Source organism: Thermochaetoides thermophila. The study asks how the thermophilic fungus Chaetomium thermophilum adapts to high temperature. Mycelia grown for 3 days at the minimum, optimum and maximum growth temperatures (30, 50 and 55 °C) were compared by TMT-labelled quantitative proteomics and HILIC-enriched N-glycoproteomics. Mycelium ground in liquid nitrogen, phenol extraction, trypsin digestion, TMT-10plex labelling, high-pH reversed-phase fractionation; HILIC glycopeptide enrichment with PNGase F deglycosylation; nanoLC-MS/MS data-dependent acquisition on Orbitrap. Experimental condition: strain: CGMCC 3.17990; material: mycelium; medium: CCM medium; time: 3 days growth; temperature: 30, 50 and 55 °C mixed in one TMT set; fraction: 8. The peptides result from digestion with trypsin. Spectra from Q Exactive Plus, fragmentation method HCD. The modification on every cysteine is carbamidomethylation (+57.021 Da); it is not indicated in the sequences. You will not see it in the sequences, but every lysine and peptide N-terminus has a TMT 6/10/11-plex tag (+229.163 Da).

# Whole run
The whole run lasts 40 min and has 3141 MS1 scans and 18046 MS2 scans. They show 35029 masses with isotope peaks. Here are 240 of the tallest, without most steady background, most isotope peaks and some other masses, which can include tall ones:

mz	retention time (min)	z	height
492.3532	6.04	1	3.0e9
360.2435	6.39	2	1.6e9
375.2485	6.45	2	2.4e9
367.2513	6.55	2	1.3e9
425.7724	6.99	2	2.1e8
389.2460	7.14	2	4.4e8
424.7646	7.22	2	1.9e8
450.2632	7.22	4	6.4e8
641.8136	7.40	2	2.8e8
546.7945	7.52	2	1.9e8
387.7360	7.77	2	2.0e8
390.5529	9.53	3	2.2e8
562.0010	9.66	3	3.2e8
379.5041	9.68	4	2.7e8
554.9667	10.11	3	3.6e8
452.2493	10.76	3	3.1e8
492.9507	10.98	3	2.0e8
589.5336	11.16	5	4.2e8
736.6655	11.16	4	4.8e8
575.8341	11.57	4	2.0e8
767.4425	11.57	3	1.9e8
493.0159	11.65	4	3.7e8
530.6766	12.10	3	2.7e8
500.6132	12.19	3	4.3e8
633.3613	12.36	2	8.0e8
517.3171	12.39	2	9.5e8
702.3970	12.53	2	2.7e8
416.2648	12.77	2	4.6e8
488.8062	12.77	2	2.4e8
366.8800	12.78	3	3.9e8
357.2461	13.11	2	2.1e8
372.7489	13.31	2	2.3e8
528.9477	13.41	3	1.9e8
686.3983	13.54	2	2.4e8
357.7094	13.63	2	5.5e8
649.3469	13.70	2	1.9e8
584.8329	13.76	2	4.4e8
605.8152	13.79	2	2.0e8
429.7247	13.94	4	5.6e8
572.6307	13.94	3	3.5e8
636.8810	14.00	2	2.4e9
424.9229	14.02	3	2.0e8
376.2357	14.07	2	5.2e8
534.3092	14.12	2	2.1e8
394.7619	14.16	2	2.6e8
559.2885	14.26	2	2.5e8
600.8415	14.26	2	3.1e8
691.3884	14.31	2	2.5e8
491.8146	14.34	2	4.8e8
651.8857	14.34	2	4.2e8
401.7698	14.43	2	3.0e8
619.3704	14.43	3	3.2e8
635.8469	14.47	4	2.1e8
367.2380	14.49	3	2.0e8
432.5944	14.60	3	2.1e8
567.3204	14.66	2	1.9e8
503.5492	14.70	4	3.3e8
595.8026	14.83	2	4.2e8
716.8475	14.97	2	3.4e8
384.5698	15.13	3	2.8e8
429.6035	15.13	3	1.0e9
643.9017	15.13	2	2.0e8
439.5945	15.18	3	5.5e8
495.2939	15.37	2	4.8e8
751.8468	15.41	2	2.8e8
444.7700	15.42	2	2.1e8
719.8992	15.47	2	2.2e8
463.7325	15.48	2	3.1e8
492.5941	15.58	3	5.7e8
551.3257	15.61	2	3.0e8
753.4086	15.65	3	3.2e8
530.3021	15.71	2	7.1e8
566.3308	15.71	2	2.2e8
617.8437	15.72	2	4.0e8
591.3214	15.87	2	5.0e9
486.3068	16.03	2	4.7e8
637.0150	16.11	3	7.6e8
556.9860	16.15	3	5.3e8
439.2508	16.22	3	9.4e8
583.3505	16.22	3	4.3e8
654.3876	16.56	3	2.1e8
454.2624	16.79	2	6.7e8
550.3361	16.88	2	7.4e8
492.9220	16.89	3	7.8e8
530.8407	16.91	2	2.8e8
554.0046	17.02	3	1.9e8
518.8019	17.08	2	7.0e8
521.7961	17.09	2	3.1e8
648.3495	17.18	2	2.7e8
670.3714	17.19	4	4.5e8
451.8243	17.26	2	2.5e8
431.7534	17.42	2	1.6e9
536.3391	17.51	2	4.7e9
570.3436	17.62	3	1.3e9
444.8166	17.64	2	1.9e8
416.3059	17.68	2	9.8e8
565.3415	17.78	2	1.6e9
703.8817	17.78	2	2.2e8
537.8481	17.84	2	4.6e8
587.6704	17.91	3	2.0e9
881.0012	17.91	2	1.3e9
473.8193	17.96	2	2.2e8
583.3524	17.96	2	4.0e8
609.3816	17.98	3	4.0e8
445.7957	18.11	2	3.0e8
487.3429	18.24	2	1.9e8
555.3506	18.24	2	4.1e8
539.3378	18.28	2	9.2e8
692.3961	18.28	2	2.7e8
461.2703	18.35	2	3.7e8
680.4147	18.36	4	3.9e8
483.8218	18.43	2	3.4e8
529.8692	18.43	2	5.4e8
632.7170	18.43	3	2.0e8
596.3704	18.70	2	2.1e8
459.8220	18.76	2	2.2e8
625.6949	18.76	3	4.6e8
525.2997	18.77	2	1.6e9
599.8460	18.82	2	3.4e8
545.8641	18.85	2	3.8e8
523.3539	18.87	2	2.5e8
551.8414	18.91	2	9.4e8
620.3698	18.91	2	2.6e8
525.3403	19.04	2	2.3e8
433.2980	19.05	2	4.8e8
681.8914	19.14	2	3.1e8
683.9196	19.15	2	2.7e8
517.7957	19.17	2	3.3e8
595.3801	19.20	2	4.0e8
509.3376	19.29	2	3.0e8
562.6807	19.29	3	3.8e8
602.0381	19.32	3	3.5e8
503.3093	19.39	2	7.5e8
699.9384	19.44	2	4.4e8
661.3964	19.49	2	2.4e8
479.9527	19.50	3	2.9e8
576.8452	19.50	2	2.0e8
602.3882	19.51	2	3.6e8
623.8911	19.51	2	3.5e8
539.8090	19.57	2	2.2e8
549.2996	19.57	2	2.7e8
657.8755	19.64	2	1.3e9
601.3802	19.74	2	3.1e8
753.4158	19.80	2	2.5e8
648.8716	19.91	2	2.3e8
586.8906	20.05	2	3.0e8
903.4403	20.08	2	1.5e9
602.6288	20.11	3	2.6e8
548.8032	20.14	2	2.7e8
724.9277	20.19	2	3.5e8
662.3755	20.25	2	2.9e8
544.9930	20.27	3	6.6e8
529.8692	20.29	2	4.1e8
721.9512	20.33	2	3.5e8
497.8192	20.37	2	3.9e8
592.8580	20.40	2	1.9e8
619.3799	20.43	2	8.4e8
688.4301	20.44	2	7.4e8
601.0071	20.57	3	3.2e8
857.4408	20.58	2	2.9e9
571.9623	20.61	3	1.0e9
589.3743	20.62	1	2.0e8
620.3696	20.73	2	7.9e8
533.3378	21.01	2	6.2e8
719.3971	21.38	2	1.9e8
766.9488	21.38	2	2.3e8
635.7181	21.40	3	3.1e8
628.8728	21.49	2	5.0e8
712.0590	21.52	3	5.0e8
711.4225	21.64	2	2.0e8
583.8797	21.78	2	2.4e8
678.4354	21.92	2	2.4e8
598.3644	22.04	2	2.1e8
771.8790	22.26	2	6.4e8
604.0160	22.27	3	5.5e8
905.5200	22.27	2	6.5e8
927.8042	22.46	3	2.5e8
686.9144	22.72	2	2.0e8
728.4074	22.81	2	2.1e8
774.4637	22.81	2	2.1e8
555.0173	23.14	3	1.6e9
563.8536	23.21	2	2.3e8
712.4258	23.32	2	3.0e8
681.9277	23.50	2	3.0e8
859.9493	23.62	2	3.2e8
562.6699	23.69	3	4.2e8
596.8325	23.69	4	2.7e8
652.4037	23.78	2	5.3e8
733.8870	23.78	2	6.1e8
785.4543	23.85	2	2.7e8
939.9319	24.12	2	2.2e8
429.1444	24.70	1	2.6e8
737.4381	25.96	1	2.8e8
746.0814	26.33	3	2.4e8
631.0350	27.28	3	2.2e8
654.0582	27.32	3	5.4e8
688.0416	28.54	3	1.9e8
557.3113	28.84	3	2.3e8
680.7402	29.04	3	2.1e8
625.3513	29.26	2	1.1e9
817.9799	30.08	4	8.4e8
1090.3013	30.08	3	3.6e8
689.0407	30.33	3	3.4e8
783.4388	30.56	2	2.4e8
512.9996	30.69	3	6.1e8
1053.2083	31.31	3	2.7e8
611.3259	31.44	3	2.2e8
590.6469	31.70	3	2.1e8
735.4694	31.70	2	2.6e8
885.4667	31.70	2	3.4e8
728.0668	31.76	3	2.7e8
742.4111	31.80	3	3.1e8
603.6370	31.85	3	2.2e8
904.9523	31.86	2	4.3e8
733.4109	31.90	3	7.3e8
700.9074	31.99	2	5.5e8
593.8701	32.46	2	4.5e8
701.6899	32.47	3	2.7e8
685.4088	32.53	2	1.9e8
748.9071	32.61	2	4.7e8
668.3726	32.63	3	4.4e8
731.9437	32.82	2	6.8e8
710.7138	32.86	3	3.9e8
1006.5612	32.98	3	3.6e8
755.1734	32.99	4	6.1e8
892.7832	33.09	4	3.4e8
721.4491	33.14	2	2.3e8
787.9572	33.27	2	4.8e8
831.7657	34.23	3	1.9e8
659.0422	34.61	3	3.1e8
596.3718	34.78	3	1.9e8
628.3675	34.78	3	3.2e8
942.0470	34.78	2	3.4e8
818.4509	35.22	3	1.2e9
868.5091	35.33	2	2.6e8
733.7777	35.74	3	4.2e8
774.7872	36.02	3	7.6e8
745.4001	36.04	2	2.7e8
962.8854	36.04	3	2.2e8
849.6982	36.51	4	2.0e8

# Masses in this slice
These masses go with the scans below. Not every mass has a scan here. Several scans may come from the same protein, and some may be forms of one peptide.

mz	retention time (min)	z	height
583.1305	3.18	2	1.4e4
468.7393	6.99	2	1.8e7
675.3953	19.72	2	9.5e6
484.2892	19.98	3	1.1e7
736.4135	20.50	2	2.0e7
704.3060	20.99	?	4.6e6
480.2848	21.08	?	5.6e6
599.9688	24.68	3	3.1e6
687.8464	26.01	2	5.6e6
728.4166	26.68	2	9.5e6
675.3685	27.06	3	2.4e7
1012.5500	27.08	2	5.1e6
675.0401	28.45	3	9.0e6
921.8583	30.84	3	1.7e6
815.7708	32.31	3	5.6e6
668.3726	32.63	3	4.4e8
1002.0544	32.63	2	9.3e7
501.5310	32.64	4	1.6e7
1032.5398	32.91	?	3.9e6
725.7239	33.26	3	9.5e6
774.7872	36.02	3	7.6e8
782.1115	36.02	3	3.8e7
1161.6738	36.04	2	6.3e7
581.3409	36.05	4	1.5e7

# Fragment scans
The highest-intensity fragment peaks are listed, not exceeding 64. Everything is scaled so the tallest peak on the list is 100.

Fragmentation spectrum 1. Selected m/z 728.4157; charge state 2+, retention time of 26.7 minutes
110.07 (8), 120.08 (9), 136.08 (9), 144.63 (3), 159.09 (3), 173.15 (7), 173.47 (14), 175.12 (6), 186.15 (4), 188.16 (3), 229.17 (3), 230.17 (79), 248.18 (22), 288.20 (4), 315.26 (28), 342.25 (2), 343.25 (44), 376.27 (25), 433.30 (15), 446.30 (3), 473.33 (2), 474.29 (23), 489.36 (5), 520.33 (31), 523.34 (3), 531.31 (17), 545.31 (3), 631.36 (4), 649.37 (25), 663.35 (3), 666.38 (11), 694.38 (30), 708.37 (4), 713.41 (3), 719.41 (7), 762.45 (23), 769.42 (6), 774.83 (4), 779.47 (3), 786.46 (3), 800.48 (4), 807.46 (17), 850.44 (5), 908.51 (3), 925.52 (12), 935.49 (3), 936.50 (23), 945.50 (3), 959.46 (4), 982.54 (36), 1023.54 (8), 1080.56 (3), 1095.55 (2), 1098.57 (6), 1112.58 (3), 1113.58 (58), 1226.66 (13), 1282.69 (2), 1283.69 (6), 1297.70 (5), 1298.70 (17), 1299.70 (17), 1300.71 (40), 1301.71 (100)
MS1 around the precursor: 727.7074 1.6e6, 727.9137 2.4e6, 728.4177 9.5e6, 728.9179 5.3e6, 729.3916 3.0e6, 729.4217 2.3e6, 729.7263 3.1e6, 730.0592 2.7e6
Putative IDs:
  IMGYIESGK 0.99
Ions assigned: imm(Y) at 136.08, whole tag at 230.17, a1+ at 315.26, b1+ at 343.25, y1+ at 376.27, y2+ at 433.30, a2+ at 446.30, b2+ at 474.29, y3+ at 520.33, b3+ at 531.31, y4-H2O+ at 631.36, y4+ at 649.37, a4+ at 666.38, b4+ at 694.38, parent-H2O++ at 719.41, y5+ at 762.45, a5+ at 779.47, b5+ at 807.46, a6+ at 908.51, y6+ at 925.52, b6+ at 936.50, y7+ at 982.54, b7+ at 1023.54, b8+ at 1080.56, y8+ at 1113.58

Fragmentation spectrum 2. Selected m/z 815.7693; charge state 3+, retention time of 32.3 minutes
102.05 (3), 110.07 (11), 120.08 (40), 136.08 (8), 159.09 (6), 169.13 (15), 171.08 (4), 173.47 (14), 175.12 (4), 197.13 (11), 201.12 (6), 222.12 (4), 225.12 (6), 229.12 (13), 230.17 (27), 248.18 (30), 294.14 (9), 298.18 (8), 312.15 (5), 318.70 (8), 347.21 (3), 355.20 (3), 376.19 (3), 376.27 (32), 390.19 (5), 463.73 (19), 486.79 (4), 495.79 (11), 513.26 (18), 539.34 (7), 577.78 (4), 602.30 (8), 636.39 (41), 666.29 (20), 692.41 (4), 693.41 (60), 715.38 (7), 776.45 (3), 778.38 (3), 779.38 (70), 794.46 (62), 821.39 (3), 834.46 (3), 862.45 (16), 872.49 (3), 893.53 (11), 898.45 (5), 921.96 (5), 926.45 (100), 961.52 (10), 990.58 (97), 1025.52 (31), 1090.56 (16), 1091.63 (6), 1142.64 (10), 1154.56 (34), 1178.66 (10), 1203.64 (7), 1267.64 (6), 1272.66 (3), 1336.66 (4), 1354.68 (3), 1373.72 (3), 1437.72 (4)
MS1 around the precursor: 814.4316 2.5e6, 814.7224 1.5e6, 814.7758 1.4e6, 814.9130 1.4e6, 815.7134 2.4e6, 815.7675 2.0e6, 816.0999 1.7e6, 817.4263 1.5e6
Putative IDs:
  M(+15.99)SSDLFVELSTPVTGPYK 0.99
Ions assigned: imm(E) at 102.05, imm(F) at 120.08, imm(Y) at 136.08, internal PV-CO at 169.13, internal PV at 197.13, internal LS at 201.12, internal DL at 229.12, whole tag at 230.17, internal TPV at 298.18, y3++ at 318.70, y4++ at 347.21, internal PVTG at 355.20, internal DLF at 376.19, y1+ at 376.27, y7-H2O++ at 486.79, y7++ at 495.79, y2+ at 539.34, b4-CH4SO+ at 602.30, y3+ at 636.39, b4+ at 666.29, y4+ at 693.41, b5-CH4SO+ at 715.38, y5-H2O+ at 776.45, b5+ at 779.38, y5+ at 794.46, b6-CH4SO+ at 862.45, y6+ at 893.53, a6+ at 898.45, b6+ at 926.45, b7-CH4SO+ at 961.52, y7+ at 990.58, b7+ at 1025.52, b8-CH4SO+ at 1090.56, y8+ at 1091.63, b8+ at 1154.56, y9+ at 1178.66, b9-CH4SO+ at 1203.64, b9+ at 1267.64, b10-H2O+ at 1336.66, b10+ at 1354.68, b11-H2O+ at 1437.72

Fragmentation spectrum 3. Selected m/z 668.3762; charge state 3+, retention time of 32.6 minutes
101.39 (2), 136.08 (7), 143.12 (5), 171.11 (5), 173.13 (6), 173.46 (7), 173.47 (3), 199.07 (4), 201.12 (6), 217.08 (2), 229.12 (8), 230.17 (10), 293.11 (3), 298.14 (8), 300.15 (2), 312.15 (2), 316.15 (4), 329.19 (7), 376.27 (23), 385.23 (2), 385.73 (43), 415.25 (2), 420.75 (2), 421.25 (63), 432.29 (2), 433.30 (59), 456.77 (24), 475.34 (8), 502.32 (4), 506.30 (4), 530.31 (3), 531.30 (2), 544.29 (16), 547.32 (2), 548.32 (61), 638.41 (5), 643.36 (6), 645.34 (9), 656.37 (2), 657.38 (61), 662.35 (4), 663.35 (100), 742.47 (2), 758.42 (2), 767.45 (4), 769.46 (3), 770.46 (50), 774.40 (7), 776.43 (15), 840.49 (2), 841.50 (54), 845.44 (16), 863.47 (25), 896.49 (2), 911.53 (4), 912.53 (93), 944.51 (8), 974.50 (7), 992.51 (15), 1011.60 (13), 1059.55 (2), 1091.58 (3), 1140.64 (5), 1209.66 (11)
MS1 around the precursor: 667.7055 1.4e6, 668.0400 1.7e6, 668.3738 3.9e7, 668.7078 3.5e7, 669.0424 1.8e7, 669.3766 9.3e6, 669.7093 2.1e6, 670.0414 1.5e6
Putative IDs:
  NAELLAAVESLDN(+0.98)GK 0.90
Ions assigned: internal AV-CO at 143.12, internal AV at 171.11, internal SL-CO at 173.13, internal ES-H2O at 199.07, internal SL at 201.12, internal ES at 217.08, internal VE at 229.12, whole tag at 230.17, internal VES-H2O at 298.14, internal AVE at 300.15, internal VES at 316.15, y1+ at 376.27, b2+ at 415.25, y2+ at 433.30, y3-H2O+ at 530.31, y3-NH3+ at 531.30, b3+ at 544.29, y3+ at 548.32, y4-H2O+ at 645.34, b4+ at 657.38, y4+ at 663.35, a5+ at 742.47, y5-H2O+ at 758.42, b5+ at 770.46, y5+ at 776.43, b6+ at 841.50, y6+ at 863.47, b7+ at 912.53, y7-H2O+ at 974.50, y7+ at 992.51, b8+ at 1011.60, y8+ at 1091.58, b9+ at 1140.64, b10-H2O+ at 1209.66

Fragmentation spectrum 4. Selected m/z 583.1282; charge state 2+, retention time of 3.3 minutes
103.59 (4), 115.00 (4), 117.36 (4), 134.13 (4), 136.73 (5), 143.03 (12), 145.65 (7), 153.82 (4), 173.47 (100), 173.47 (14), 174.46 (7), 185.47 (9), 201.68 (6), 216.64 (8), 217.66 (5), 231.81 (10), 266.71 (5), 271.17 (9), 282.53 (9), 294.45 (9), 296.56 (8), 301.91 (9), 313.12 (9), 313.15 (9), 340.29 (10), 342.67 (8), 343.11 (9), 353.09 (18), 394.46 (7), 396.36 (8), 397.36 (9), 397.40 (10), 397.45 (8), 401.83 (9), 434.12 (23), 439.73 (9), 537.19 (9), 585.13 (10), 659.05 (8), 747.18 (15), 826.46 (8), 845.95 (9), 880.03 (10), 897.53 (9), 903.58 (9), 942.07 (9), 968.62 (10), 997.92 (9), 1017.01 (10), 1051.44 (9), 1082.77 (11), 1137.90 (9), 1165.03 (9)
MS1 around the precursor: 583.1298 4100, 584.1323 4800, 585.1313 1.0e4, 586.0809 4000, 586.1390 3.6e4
Putative IDs: unknown

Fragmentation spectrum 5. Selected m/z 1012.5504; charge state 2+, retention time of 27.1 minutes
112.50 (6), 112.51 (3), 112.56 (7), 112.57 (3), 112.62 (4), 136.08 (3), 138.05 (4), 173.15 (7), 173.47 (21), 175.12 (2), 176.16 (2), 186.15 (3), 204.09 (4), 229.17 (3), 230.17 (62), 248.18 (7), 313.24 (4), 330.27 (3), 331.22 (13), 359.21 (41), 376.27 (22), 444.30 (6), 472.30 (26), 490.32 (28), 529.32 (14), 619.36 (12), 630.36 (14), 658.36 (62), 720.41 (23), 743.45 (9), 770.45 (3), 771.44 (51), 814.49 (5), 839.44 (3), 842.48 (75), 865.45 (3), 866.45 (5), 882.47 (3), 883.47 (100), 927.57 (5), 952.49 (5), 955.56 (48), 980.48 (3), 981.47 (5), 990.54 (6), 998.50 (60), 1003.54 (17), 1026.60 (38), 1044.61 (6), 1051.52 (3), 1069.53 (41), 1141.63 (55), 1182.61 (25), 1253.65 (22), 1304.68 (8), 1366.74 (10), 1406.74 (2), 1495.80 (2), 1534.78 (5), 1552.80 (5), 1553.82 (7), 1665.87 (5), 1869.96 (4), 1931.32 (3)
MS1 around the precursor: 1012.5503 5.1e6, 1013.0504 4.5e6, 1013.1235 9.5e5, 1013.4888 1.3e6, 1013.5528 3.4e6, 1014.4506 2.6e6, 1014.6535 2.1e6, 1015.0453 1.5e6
Putative IDs:
  ELGELALAN(+0.98)YTENK 0.99
Ions assigned: imm(Y) at 136.08, whole tag at 230.17, a1+ at 331.22, b1+ at 359.21, y1+ at 376.27, a2+ at 444.30, b2+ at 472.30, y2+ at 490.32, b3+ at 529.32, y3+ at 619.36, a4+ at 630.36, b4+ at 658.36, y4+ at 720.41, a5+ at 743.45, b5+ at 771.44, a6+ at 814.49, b6+ at 842.48, y5-H2O+ at 865.45, y5-NH3+ at 866.45, y5+ at 883.47, a7+ at 927.57, b7+ at 955.56, y6-H2O+ at 980.48, y6-NH3+ at 981.47, y6+ at 998.50, parent-H2O++ at 1003.54, b8+ at 1026.60, y7-H2O+ at 1051.52, y7+ at 1069.53, b9+ at 1141.63, y8+ at 1182.61, y9+ at 1253.65, b10+ at 1304.68, y10+ at 1366.74, b12+ at 1534.78, y12+ at 1552.80, y12+ M+1 at 1553.82, y13+ at 1665.87

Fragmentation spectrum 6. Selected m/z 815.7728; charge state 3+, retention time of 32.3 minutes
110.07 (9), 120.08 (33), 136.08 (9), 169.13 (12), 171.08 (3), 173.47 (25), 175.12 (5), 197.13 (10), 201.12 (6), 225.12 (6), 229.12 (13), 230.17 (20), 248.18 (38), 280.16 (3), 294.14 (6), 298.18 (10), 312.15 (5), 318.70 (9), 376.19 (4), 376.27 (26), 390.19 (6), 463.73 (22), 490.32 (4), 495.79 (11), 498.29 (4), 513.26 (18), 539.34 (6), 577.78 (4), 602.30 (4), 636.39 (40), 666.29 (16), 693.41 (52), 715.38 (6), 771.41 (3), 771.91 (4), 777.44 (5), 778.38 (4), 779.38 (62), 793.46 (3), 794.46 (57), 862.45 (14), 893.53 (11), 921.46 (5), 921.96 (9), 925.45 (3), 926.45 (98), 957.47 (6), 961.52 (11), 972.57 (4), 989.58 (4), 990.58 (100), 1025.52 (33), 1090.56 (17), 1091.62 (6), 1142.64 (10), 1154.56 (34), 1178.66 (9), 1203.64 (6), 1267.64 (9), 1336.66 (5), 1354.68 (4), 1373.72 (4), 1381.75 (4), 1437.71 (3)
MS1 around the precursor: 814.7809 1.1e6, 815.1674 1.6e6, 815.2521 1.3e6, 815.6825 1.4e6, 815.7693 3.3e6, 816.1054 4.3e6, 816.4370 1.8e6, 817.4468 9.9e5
Same precursor as scan 2 and at about the same time. The peaks in common include scan 2's y3++, y4+, y5+, y6+, y7+, y7++, y8+ and y9+.
Putative IDs:
  M(+15.99)SSDLFVELSTPVTGPYK 0.99
Ions assigned: imm(F) at 120.08, imm(Y) at 136.08, internal PV-CO at 169.13, internal PV at 197.13, internal LS at 201.12, internal DL at 229.12, whole tag at 230.17, internal TPV-H2O at 280.16, internal TPV at 298.18, y3++ at 318.70, internal DLF at 376.19, y1+ at 376.27, y7++ at 495.79, y2+ at 539.34, b4-CH4SO+ at 602.30, y3+ at 636.39, b4+ at 666.29, y4+ at 693.41, b5-CH4SO+ at 715.38, y5-NH3+ at 777.44, b5+ at 779.38, y5+ at 794.46, b6-CH4SO+ at 862.45, y6+ at 893.53, b6+ at 926.45, b7-CH4SO+ at 961.52, y7-H2O+ at 972.57, y7+ at 990.58, b7+ at 1025.52, b8-CH4SO+ at 1090.56, y8+ at 1091.62, b8+ at 1154.56, y9+ at 1178.66, b9-CH4SO+ at 1203.64, b9+ at 1267.64, b10-H2O+ at 1336.66, b10+ at 1354.68, b11-H2O+ at 1437.71

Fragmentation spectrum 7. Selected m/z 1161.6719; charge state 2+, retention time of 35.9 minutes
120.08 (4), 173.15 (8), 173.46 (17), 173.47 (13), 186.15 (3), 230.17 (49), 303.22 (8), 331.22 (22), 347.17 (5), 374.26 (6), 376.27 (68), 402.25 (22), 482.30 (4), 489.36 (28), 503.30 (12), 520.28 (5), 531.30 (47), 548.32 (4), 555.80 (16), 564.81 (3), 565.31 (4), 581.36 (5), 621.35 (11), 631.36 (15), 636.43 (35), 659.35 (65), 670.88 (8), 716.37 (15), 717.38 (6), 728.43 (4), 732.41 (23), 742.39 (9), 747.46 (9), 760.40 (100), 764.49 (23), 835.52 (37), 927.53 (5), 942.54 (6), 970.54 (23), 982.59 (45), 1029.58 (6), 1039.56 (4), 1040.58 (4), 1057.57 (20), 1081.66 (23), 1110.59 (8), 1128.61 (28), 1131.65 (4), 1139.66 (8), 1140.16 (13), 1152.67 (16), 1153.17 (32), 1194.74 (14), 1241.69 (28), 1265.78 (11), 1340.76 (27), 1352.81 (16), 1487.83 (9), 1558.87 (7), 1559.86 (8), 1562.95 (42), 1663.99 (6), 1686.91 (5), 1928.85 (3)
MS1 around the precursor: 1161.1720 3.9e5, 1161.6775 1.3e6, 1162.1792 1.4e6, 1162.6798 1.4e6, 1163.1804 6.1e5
Putative IDs:
  TAEQTPLSALVFAQFIK 0.99
Ions assigned: imm(F) at 120.08, whole tag at 230.17, a1+ at 303.22, b1+ at 331.22, internal FAQ at 347.17, a2+ at 374.26, y1+ at 376.27, b2+ at 402.25, internal PLSAL at 482.30, y2+ at 489.36, a3+ at 503.30, b3+ at 531.30, internal PLSALV at 581.36, a4+ at 631.36, y3+ at 636.43, b4+ at 659.35, a5+ at 732.41, b5-H2O+ at 742.39, y4-NH3+ at 747.46, b5+ at 760.40, y4+ at 764.49, y5+ at 835.52, a7+ at 942.54, b7+ at 970.54, y6+ at 982.59, a8+ at 1029.58, b8-H2O+ at 1039.56, b8+ at 1057.57, y7+ at 1081.66, b9-H2O+ at 1110.59, b9+ at 1128.61, parent-H2O++ at 1152.67, parent-NH3++ at 1153.17, y8+ at 1194.74, b10+ at 1241.69, y9+ at 1265.78, b11+ at 1340.76, y10+ at 1352.81, b12+ at 1487.83, b13+ at 1558.87, b13+ M+1 at 1559.86, y12+ at 1562.95, y13+ at 1663.99, b14+ at 1686.91

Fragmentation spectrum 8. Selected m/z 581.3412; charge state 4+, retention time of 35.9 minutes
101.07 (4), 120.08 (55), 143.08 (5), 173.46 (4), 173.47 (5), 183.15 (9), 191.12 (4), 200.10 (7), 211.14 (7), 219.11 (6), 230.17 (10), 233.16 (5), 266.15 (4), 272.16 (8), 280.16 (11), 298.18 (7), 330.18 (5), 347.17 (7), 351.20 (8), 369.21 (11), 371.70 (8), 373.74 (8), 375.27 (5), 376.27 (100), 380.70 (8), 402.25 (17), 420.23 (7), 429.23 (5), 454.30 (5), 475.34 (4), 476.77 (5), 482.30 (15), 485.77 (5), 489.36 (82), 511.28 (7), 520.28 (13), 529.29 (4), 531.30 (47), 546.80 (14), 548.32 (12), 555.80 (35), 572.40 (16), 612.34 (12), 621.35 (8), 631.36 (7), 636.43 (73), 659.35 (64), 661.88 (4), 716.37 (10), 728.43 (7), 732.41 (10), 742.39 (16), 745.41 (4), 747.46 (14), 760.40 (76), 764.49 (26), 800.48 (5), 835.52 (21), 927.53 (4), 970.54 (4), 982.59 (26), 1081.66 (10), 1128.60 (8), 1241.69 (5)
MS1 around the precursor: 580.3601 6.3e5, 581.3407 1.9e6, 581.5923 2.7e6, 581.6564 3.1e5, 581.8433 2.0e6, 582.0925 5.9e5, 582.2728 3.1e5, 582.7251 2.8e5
The same neutral mass as scan 7, in a different charge state and at about the same time. Shared peaks include that scan's b10+, y1+, y2+, y3+, y4+, y5+, y6+ and y7+.
Putative IDs:
  TAEQTPLSALVFAQFIK 0.99
Ions assigned: imm(Q) at 101.07, imm(F) at 120.08, internal PL-CO at 183.15, internal FA-CO at 191.12, internal AQ at 200.10, internal PL at 211.14, internal FA at 219.11, whole tag at 230.17, internal LSA at 272.16, internal PLS-H2O at 280.16, internal PLS at 298.18, internal FAQ at 347.17, internal PLSA at 369.21, y1+ at 376.27, b2+ at 402.25, internal PLSAL at 482.30, y2+ at 489.36, b3+ at 531.30, a4+ at 631.36, y3+ at 636.43, b4+ at 659.35, a5+ at 732.41, b5-H2O+ at 742.39, y4-NH3+ at 747.46, b5+ at 760.40, y4+ at 764.49, y5+ at 835.52, b7+ at 970.54, y6+ at 982.59, y7+ at 1081.66, b9+ at 1128.60, b10+ at 1241.69

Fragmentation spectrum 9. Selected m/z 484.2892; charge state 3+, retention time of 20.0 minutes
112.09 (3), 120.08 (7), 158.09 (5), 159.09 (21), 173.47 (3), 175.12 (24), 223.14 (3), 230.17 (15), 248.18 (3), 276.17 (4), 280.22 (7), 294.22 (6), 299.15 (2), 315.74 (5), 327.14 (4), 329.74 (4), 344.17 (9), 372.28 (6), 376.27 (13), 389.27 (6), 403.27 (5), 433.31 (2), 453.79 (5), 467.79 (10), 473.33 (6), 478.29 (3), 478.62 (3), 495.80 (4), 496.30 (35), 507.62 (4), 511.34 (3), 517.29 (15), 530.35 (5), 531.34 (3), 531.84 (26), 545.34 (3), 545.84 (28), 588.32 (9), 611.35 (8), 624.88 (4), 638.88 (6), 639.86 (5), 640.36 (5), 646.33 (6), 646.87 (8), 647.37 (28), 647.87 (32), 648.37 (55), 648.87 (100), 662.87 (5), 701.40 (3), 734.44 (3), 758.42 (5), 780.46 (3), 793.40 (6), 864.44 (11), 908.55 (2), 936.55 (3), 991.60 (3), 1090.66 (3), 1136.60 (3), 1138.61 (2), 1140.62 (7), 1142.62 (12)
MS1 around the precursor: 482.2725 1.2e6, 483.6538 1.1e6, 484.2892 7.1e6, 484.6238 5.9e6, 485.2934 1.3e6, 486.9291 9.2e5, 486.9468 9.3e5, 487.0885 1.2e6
Putative IDs:
  KAFEGVWR 0.99
Ions assigned: imm(R-NH3) at 112.09, imm(F) at 120.08, y1-NH3+ at 158.09, imm(W) at 159.09, y1+ at 175.12, whole tag at 230.17, b1++ at 294.22, b2++ at 329.74, y2-NH3+ at 344.17, b3++ at 403.27, b4++ at 467.79, parent-H2O+++ at 478.29, parent-H2O+++ M+1 at 478.62, b5++ at 496.30, y4+ at 517.29, b6++ at 545.84, b7++ at 638.88, y5+ at 646.33, y6+ at 793.40, y7+ at 864.44, b5+ at 991.60, b6+ at 1090.66

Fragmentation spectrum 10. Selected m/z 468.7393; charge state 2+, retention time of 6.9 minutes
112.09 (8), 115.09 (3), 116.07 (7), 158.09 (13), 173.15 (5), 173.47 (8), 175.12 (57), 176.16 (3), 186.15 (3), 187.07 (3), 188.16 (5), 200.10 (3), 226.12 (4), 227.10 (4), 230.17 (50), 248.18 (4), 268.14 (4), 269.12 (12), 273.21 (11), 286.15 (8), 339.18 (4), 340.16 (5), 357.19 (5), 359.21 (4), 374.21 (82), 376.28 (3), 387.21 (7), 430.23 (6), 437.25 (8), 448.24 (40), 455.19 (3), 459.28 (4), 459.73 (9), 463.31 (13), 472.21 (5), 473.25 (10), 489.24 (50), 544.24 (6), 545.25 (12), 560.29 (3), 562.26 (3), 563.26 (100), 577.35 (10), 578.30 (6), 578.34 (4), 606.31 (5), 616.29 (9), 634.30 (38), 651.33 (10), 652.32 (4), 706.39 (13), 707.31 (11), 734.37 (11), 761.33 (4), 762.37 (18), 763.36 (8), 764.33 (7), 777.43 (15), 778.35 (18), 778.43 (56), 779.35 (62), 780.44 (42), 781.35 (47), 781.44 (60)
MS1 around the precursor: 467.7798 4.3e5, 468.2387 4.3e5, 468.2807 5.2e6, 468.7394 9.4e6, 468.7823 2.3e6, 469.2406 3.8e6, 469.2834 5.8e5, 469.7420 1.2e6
Putative IDs: unknown

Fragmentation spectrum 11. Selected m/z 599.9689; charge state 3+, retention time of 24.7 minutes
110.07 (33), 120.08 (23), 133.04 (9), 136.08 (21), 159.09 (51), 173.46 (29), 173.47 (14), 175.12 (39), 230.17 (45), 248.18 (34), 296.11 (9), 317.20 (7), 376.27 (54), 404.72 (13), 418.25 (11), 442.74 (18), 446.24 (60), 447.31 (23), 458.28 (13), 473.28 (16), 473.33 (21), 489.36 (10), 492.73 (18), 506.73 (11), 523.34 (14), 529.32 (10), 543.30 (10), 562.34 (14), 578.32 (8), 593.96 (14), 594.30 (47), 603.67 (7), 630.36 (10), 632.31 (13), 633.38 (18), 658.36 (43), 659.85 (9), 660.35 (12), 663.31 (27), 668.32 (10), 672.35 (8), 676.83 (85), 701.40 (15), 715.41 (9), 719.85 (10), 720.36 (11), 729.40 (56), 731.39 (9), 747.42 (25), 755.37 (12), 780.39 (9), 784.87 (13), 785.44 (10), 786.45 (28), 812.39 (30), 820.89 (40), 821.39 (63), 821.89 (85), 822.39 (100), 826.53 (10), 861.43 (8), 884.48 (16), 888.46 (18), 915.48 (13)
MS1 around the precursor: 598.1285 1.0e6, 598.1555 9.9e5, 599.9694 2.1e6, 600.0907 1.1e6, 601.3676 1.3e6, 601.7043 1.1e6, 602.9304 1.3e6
Putative IDs: not identified

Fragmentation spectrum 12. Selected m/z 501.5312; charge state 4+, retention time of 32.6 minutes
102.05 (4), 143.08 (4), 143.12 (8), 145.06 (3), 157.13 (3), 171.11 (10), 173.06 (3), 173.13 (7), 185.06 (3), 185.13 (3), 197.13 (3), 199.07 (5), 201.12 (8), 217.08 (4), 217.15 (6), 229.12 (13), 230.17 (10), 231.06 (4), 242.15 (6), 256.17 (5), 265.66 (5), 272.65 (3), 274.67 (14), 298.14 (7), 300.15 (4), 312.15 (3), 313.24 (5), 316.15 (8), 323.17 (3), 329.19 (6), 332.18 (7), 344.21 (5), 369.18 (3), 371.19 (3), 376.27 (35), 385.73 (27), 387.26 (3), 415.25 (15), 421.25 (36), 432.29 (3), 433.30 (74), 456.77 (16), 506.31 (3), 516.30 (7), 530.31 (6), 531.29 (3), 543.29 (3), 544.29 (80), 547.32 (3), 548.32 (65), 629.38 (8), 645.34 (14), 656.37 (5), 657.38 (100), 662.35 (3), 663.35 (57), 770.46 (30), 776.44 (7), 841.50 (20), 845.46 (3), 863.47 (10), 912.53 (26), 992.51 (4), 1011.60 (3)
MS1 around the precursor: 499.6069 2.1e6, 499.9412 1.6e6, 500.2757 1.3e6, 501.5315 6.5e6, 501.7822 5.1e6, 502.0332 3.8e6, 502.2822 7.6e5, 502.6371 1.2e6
The same neutral mass as scan 3, in a different charge state and at about the same time. Shared peaks include that scan's b8+, y1+, y2+, y3+, y4+, y5+, y6+ and y7+.
Putative IDs:
  NAELLAAVESLDN(+0.98)GK 0.99
Ions assigned: imm(E) at 102.05, internal AA at 143.08, internal AV-CO at 143.12, internal N(+0.98)G-CO at 145.06, internal AV at 171.11, internal N(+0.98)G at 173.06, internal SL-CO at 173.13, internal LA at 185.13, internal ES-H2O at 199.07, internal SL at 201.12, internal ES at 217.08, y2++ at 217.15, internal VE at 229.12, whole tag at 230.17, internal DN(+0.98) at 231.06, internal AAV at 242.15, internal LAA at 256.17, y3++ at 274.67, internal VES-H2O at 298.14, internal AVE at 300.15, internal VES at 316.15, y4-H2O++ at 323.17, y4++ at 332.18, b1+ at 344.21, internal AAVE at 371.19, y1+ at 376.27, a2+ at 387.26, b2+ at 415.25, y2+ at 433.30, a3+ at 516.30, y3-H2O+ at 530.31, y3-NH3+ at 531.29, b3+ at 544.29, y3+ at 548.32, a4+ at 629.38, y4-H2O+ at 645.34, b4+ at 657.38, y4+ at 663.35, b5+ at 770.46, y5+ at 776.44, b6+ at 841.50, y6-H2O+ at 845.46, y6+ at 863.47, b7+ at 912.53, y7+ at 992.51, b8+ at 1011.60

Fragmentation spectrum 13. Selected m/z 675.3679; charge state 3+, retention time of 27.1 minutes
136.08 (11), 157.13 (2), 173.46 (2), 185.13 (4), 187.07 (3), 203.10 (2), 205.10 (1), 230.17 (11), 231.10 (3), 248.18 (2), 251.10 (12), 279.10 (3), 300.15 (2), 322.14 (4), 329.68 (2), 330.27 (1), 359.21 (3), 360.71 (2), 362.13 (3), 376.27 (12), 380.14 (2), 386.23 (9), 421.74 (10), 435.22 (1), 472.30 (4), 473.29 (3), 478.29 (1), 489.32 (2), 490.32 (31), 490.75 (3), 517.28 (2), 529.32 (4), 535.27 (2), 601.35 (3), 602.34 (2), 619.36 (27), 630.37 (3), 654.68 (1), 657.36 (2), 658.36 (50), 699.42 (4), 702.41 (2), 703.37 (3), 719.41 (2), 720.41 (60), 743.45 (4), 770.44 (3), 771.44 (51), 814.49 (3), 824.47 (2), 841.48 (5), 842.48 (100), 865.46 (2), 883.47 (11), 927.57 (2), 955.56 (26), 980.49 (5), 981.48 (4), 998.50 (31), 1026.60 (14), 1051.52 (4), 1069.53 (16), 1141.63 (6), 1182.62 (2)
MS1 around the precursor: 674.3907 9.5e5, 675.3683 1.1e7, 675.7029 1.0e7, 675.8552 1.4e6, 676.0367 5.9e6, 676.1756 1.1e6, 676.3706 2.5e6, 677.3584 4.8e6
Same neutral mass as scan 5, in a different charge state and at about the same time. The peaks in common include that scan's y1+, y2+, y3+, y4+, y5+, y6+, y7+ and y8+.
Putative IDs:
  ELGELALAN(+0.98)YTENK 0.99
Ions assigned: imm(Y) at 136.08, internal LA-CO at 157.13, internal LA at 185.13, internal GE at 187.07, internal TE-CO at 203.10, whole tag at 230.17, internal TE at 231.10, internal N(+0.98)Y-CO at 251.10, internal N(+0.98)Y at 279.10, internal LGE at 300.15, b1+ at 359.21, y4++ at 360.71, internal N(+0.98)YT-H2O at 362.13, y1+ at 376.27, internal N(+0.98)YT at 380.14, b2+ at 472.30, y2-NH3+ at 473.29, y2+ at 490.32, y6-H2O++ at 490.75, b3+ at 529.32, y7++ at 535.27, y3-H2O+ at 601.35, y3-NH3+ at 602.34, y3+ at 619.36, a4+ at 630.37, b4+ at 658.36, y4+ at 720.41, a5+ at 743.45, b5+ at 771.44, a6+ at 814.49, b6-H2O+ at 824.47, b6+ at 842.48, y5-H2O+ at 865.46, y5+ at 883.47, a7+ at 927.57, b7+ at 955.56, y6-H2O+ at 980.49, y6-NH3+ at 981.48, y6+ at 998.50, b8+ at 1026.60, y7-H2O+ at 1051.52, y7+ at 1069.53, b9+ at 1141.63, y8+ at 1182.62

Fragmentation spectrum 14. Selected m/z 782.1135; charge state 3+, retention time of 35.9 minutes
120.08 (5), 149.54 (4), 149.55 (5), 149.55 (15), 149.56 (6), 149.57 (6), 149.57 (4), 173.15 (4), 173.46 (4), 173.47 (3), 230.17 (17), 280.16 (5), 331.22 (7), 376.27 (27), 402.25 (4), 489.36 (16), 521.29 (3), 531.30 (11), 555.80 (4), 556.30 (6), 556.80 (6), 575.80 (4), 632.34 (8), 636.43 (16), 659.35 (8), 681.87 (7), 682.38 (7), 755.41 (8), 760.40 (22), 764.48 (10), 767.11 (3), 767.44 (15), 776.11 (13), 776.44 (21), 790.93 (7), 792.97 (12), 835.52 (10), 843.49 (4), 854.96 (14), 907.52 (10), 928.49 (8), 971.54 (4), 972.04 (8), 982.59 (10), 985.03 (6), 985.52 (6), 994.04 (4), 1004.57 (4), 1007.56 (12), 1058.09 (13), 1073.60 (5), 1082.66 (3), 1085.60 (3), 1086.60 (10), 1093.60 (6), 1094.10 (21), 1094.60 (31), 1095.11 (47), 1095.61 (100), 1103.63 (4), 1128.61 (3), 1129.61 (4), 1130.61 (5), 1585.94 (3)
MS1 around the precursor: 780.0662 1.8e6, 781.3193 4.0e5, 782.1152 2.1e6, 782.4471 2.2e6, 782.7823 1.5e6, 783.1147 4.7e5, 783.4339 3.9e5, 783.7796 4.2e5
Putative IDs: no confident match

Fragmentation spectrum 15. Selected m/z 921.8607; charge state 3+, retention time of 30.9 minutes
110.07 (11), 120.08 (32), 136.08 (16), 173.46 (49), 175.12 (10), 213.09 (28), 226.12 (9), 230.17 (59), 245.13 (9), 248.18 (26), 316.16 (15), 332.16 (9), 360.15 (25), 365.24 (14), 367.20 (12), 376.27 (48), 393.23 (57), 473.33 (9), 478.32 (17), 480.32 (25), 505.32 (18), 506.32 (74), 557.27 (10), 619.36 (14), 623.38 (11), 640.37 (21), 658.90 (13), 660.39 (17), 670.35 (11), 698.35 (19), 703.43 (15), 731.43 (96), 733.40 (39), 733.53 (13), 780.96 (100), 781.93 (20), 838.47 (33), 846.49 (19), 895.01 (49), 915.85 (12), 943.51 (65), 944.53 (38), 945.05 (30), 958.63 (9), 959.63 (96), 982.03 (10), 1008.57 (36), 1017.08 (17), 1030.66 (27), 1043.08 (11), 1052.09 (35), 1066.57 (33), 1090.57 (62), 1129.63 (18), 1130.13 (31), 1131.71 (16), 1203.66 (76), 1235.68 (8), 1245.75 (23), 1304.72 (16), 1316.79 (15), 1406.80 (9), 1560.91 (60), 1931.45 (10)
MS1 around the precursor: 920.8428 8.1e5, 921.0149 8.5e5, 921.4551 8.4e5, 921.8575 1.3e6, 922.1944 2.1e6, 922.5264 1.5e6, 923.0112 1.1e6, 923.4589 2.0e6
Putative IDs:
  YLPGAPDFIPFANTAPEKK 0.99
Ions assigned: imm(F) at 120.08, imm(Y) at 136.08, internal PD at 213.09, internal PGA at 226.12, whole tag at 230.17, internal PF at 245.13, internal PFA at 316.16, internal PDF at 360.15, a1+ at 365.24, y1+ at 376.27, b1+ at 393.23, a2+ at 478.32, y4++ at 480.32, b2+ at 506.32, y7++ at 623.38, y8++ at 658.90, b4+ at 660.39, a5+ at 703.43, b5+ at 731.43, y2+ at 733.53, y10++ at 780.96, parent-H2O+++ at 915.85, b7+ at 943.51, y4+ at 959.63, y14++ at 1017.08, y5+ at 1030.66, b8+ at 1090.57, y17++ at 1129.63, y17++ M+1 at 1130.13, y6+ at 1131.71, b9+ at 1203.66, y7+ at 1245.75, y8+ at 1316.79, y10+ at 1560.91

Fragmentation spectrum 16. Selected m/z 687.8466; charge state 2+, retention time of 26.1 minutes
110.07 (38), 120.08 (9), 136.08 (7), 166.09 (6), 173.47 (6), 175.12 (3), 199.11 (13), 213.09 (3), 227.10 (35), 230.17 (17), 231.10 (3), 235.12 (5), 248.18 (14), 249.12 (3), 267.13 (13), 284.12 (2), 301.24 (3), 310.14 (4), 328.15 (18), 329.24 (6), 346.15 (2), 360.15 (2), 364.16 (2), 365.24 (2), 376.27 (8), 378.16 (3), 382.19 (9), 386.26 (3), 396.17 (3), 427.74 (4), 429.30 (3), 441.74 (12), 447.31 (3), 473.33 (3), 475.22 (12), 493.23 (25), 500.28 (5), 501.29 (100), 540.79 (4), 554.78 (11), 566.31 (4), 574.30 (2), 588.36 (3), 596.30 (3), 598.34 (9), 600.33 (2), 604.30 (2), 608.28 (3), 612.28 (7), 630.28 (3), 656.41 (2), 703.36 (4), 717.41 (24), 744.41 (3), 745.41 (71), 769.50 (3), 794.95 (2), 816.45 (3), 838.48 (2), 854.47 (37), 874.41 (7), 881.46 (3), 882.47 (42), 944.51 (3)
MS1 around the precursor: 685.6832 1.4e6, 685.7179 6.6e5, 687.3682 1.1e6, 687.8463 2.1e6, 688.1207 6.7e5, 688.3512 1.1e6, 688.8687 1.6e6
Putative IDs:
  VGDPFHPETF 0.99
Ions assigned: imm(H) at 110.07, imm(F) at 120.08, y1+ at 166.09, internal PE-CO at 199.11, internal DP at 213.09, internal PE at 227.10, whole tag at 230.17, internal ET at 231.10, internal HP at 235.12, y2-H2O+ at 249.12, y2+ at 267.13, a1+ at 301.24, internal PET-H2O at 310.14, internal PET at 328.15, b1+ at 329.24, internal HPE-H2O at 346.15, internal DPF at 360.15, internal HPE at 364.16, y3-H2O+ at 378.16, internal PFH at 382.19, b2+ at 386.26, y3+ at 396.17, b6++ at 441.74, y4-H2O+ at 475.22, y4+ at 493.23, b3+ at 501.29, b8++ at 554.78, b9-H2O++ at 596.30, b4+ at 598.34, internal PFHPE at 608.28, y5-H2O+ at 612.28, y5+ at 630.28, a5+ at 717.41, b5+ at 745.41, a6+ at 854.47, y7+ at 874.41, b6+ at 882.47

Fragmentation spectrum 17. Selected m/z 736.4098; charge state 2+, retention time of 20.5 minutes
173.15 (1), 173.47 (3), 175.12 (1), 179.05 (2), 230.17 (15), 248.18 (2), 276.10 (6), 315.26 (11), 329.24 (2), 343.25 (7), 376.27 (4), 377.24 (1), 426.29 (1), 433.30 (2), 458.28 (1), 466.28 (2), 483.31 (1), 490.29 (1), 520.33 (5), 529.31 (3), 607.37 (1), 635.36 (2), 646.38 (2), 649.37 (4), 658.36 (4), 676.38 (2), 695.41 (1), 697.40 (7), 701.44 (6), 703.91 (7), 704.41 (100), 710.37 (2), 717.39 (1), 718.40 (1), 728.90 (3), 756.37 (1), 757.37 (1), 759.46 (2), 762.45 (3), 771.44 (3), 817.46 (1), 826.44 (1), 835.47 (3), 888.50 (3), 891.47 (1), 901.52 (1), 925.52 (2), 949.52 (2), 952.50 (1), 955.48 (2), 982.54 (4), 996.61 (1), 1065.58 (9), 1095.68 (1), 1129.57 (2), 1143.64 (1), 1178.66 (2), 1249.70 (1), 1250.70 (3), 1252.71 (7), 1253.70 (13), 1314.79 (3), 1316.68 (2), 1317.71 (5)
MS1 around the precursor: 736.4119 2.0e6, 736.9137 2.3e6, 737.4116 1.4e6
Compared with scan 1, the neutral mass is about 15.99 Da heavier. The peaks in common include that scan's b1+, y1+, y2+, y3+, y4+, y5+, y6+ and y7+. Shifted by that mass: that scan's b2+ to 490.29, b4+ to 710.37, b6+ to 952.50, y8+ to 1129.57.
Putative IDs:
  IM(+15.99)GYIESGK 0.90
Ions assigned: whole tag at 230.17, a1+ at 315.26, b1+ at 343.25, y1+ at 376.27, b2-CH4SO+ at 426.29, y2+ at 433.30, b3-CH4SO+ at 483.31, b2+ at 490.29, y3+ at 520.33, b4-CH4SO+ at 646.38, y4+ at 649.37, parent-CH4SO++ at 704.41, b4+ at 710.37, b5-CH4SO+ at 759.46, y5+ at 762.45, b6-CH4SO+ at 888.50, y6+ at 925.52, b6+ at 952.50, y7+ at 982.54, y8-CH4SO+ at 1065.58, y8+ at 1129.57

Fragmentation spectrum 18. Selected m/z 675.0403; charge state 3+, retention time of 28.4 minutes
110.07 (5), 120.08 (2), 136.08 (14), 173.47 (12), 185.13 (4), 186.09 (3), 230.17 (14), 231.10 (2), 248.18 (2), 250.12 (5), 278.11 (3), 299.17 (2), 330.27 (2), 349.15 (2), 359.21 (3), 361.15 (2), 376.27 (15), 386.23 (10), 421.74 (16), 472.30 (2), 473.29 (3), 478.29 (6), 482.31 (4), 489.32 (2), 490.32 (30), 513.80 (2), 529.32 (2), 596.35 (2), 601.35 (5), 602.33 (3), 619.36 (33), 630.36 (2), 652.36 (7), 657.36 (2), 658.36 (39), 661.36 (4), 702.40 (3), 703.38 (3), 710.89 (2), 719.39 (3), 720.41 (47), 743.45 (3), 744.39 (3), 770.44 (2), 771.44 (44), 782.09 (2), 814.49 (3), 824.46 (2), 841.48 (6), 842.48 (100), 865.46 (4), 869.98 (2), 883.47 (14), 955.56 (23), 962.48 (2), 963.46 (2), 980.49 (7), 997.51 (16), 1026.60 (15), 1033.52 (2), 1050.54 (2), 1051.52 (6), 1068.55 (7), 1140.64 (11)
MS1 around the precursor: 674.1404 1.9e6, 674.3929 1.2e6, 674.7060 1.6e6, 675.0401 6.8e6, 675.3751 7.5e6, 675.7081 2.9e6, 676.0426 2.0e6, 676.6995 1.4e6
Relative to scan 13, the neutral mass is about 0.98 Da lighter. Recurring here: scan 13's b6+, b7+, b8+, y1+, y2+, y3+, y4+ and y5+. Shifted by that mass: scan 13's b9+ to 1140.64, y6+ to 997.51, y7+ to 1068.55.
Putative IDs:
  ELGELALANYTENK 0.99
Ions assigned: imm(Y) at 136.08, internal LA at 185.13, internal AN at 186.09, whole tag at 230.17, internal TE at 231.10, internal NY-CO at 250.12, internal NY at 278.11, internal LAN at 299.17, internal ANY at 349.15, b1+ at 359.21, y1+ at 376.27, b2+ at 472.30, y2-NH3+ at 473.29, y2+ at 490.32, b3+ at 529.32, y3-H2O+ at 601.35, y3-NH3+ at 602.33, y3+ at 619.36, a4+ at 630.36, b4+ at 658.36, y4-H2O+ at 702.40, y4-NH3+ at 703.38, y4+ at 720.41, a5+ at 743.45, b5+ at 771.44, a6+ at 814.49, b6-H2O+ at 824.46, b6+ at 842.48, y5-H2O+ at 865.46, y5+ at 883.47, b7+ at 955.56, y6-NH3+ at 980.49, y6+ at 997.51, b8+ at 1026.60, y7-H2O+ at 1050.54, y7-NH3+ at 1051.52, y7+ at 1068.55, b9+ at 1140.64

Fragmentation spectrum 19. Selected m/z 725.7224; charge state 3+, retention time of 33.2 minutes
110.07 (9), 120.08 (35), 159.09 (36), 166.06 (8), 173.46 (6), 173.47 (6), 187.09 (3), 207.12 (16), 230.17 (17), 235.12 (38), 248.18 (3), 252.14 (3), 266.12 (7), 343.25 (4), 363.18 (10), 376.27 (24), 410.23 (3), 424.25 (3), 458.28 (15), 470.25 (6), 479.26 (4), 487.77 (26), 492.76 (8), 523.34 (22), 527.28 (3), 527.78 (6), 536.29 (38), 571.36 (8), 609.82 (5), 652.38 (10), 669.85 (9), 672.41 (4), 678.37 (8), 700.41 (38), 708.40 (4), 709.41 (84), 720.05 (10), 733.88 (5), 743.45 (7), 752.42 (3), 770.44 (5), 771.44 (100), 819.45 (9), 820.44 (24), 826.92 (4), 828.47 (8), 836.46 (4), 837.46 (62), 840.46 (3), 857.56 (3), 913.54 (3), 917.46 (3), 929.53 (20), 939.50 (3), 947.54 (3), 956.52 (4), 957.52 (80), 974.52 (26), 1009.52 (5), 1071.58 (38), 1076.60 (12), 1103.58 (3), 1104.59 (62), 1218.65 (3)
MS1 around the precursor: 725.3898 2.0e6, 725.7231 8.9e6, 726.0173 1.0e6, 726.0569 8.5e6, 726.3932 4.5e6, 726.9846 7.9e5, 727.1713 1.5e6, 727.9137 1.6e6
Putative IDs:
  LDLEAWFPHQGEFK 0.99
Ions assigned: imm(H) at 110.07, imm(F) at 120.08, imm(W) at 159.09, internal PH-CO at 207.12, whole tag at 230.17, internal PH at 235.12, internal HQ at 266.12, b1+ at 343.25, internal PHQ at 363.18, y1+ at 376.27, y5-H2O++ at 410.23, b2+ at 458.28, y6++ at 487.77, y2+ at 523.34, y7-H2O++ at 527.28, y7-NH3++ at 527.78, y7++ at 536.29, b3+ at 571.36, y8++ at 609.82, y3+ at 652.38, b9++ at 669.85, a4+ at 672.41, b4+ at 700.41, y4+ at 709.41, parent-NH3+++ at 720.05, b10++ at 733.88, a5+ at 743.45, b5+ at 771.44, y5-H2O+ at 819.45, y5-NH3+ at 820.44, b12++ at 826.92, y5+ at 837.46, a6+ at 929.53, y6-H2O+ at 956.52, b6+ at 957.52, y6+ at 974.52, y7+ at 1071.58, a7+ at 1076.60, b7+ at 1104.59, y8+ at 1218.65

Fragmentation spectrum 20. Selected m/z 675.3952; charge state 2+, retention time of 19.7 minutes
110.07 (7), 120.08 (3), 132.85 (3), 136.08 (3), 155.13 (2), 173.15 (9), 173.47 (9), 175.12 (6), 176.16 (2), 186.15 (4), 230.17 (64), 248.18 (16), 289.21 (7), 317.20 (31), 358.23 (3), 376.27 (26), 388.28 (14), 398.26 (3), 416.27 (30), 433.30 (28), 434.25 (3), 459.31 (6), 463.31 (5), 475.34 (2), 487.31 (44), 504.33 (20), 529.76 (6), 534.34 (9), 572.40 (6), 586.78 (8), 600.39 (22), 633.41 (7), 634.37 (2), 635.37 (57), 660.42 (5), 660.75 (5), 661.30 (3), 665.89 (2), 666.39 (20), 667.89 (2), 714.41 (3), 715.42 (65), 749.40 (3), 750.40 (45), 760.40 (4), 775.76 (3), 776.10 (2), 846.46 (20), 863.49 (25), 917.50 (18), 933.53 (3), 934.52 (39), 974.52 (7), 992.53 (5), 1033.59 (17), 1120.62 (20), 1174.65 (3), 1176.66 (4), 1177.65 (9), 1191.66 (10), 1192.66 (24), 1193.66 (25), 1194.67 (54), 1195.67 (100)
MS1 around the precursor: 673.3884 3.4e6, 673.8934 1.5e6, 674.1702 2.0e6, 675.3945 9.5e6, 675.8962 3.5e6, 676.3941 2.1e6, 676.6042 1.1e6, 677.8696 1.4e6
Putative IDs:
  SVAIN(+0.98)MAGK 0.99
Ions assigned: whole tag at 230.17, a1+ at 289.21, b1+ at 317.20, y1+ at 376.27, a2+ at 388.28, b2-H2O+ at 398.26, b2+ at 416.27, y2+ at 433.30, a3+ at 459.31, b3+ at 487.31, y3+ at 504.33, a4+ at 572.40, b4+ at 600.39, y4+ at 635.37, parent-H2O++ at 666.39, b5+ at 715.42, y5+ at 750.40, b6+ at 846.46, y6+ at 863.49, b7+ at 917.50, y7+ at 934.52, b8+ at 974.52, y8+ at 1033.59

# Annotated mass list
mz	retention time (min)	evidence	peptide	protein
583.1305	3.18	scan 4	not assigned	-
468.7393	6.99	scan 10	not assigned	-
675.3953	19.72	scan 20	SVAIN(+0.98)MAGK	aldehyde dehydrogenase (NAD(+)) (G0RYG1)
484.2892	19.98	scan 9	KAFEGVWR	aldehyde dehydrogenase (NAD(+)) (G0RYG1)
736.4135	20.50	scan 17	IM(+15.99)GYIESGK	aldehyde dehydrogenase (NAD(+)) (G0RYG1)
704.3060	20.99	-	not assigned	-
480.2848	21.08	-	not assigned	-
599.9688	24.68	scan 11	not assigned	-
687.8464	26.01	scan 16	VGDPFHPETF	aldehyde dehydrogenase (NAD(+)) (G0RYG1)
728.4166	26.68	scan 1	IMGYIESGK	aldehyde dehydrogenase (NAD(+)) (G0RYG1)
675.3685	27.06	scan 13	ELGELALAN(+0.98)YTENK	aldehyde dehydrogenase (NAD(+)) (G0RYG1)
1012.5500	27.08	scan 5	ELGELALAN(+0.98)YTENK	aldehyde dehydrogenase (NAD(+)) (G0RYG1)
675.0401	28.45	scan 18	ELGELALANYTENK	aldehyde dehydrogenase (NAD(+)) (G0RYG1)
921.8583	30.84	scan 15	YLPGAPDFIPFANTAPEKK	serine--tRNA ligase (G0S7G2)
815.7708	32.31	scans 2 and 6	M(+15.99)SSDLFVELSTPVTGPYK	aldehyde dehydrogenase (NAD(+)) (G0RYG1)
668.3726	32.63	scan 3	NAELLAAVESLDN(+0.98)GK	aldehyde dehydrogenase (NAD(+)) (G0RYG1)
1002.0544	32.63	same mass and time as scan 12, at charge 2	NAELLAAVESLDN(+0.98)GK	aldehyde dehydrogenase (NAD(+)) (G0RYG1)
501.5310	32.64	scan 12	NAELLAAVESLDN(+0.98)GK	aldehyde dehydrogenase (NAD(+)) (G0RYG1)
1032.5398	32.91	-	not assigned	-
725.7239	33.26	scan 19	LDLEAWFPHQGEFK	serine--tRNA ligase (G0S7G2)
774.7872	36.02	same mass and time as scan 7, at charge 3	TAEQTPLSALVFAQFIK	aldehyde dehydrogenase (NAD(+)) (G0RYG1)
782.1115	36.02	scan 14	not assigned	-
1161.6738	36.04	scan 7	TAEQTPLSALVFAQFIK	aldehyde dehydrogenase (NAD(+)) (G0RYG1)
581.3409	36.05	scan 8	TAEQTPLSALVFAQFIK	aldehyde dehydrogenase (NAD(+)) (G0RYG1)

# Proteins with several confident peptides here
- Scans 1, 2, 3, 5, 6, 7, 8, 9, 12, 13, 16, 17, 18 and 20: 8 peptides of aldehyde dehydrogenase (NAD(+)) (CTHT_0006570, G0RYG1, Chaetomium thermophilum). These scans cover residues 93-110, 161-168, 189-203, 283-299, 421-430, 443-451 and 566-588 of its 590 residues.
- Scans 15 and 19: 2 peptides of serine--tRNA ligase (CTHT_0028030, G0S7G2, Chaetomium thermophilum). These scans cover residues 332-345 and 414-432 of its 439 residues.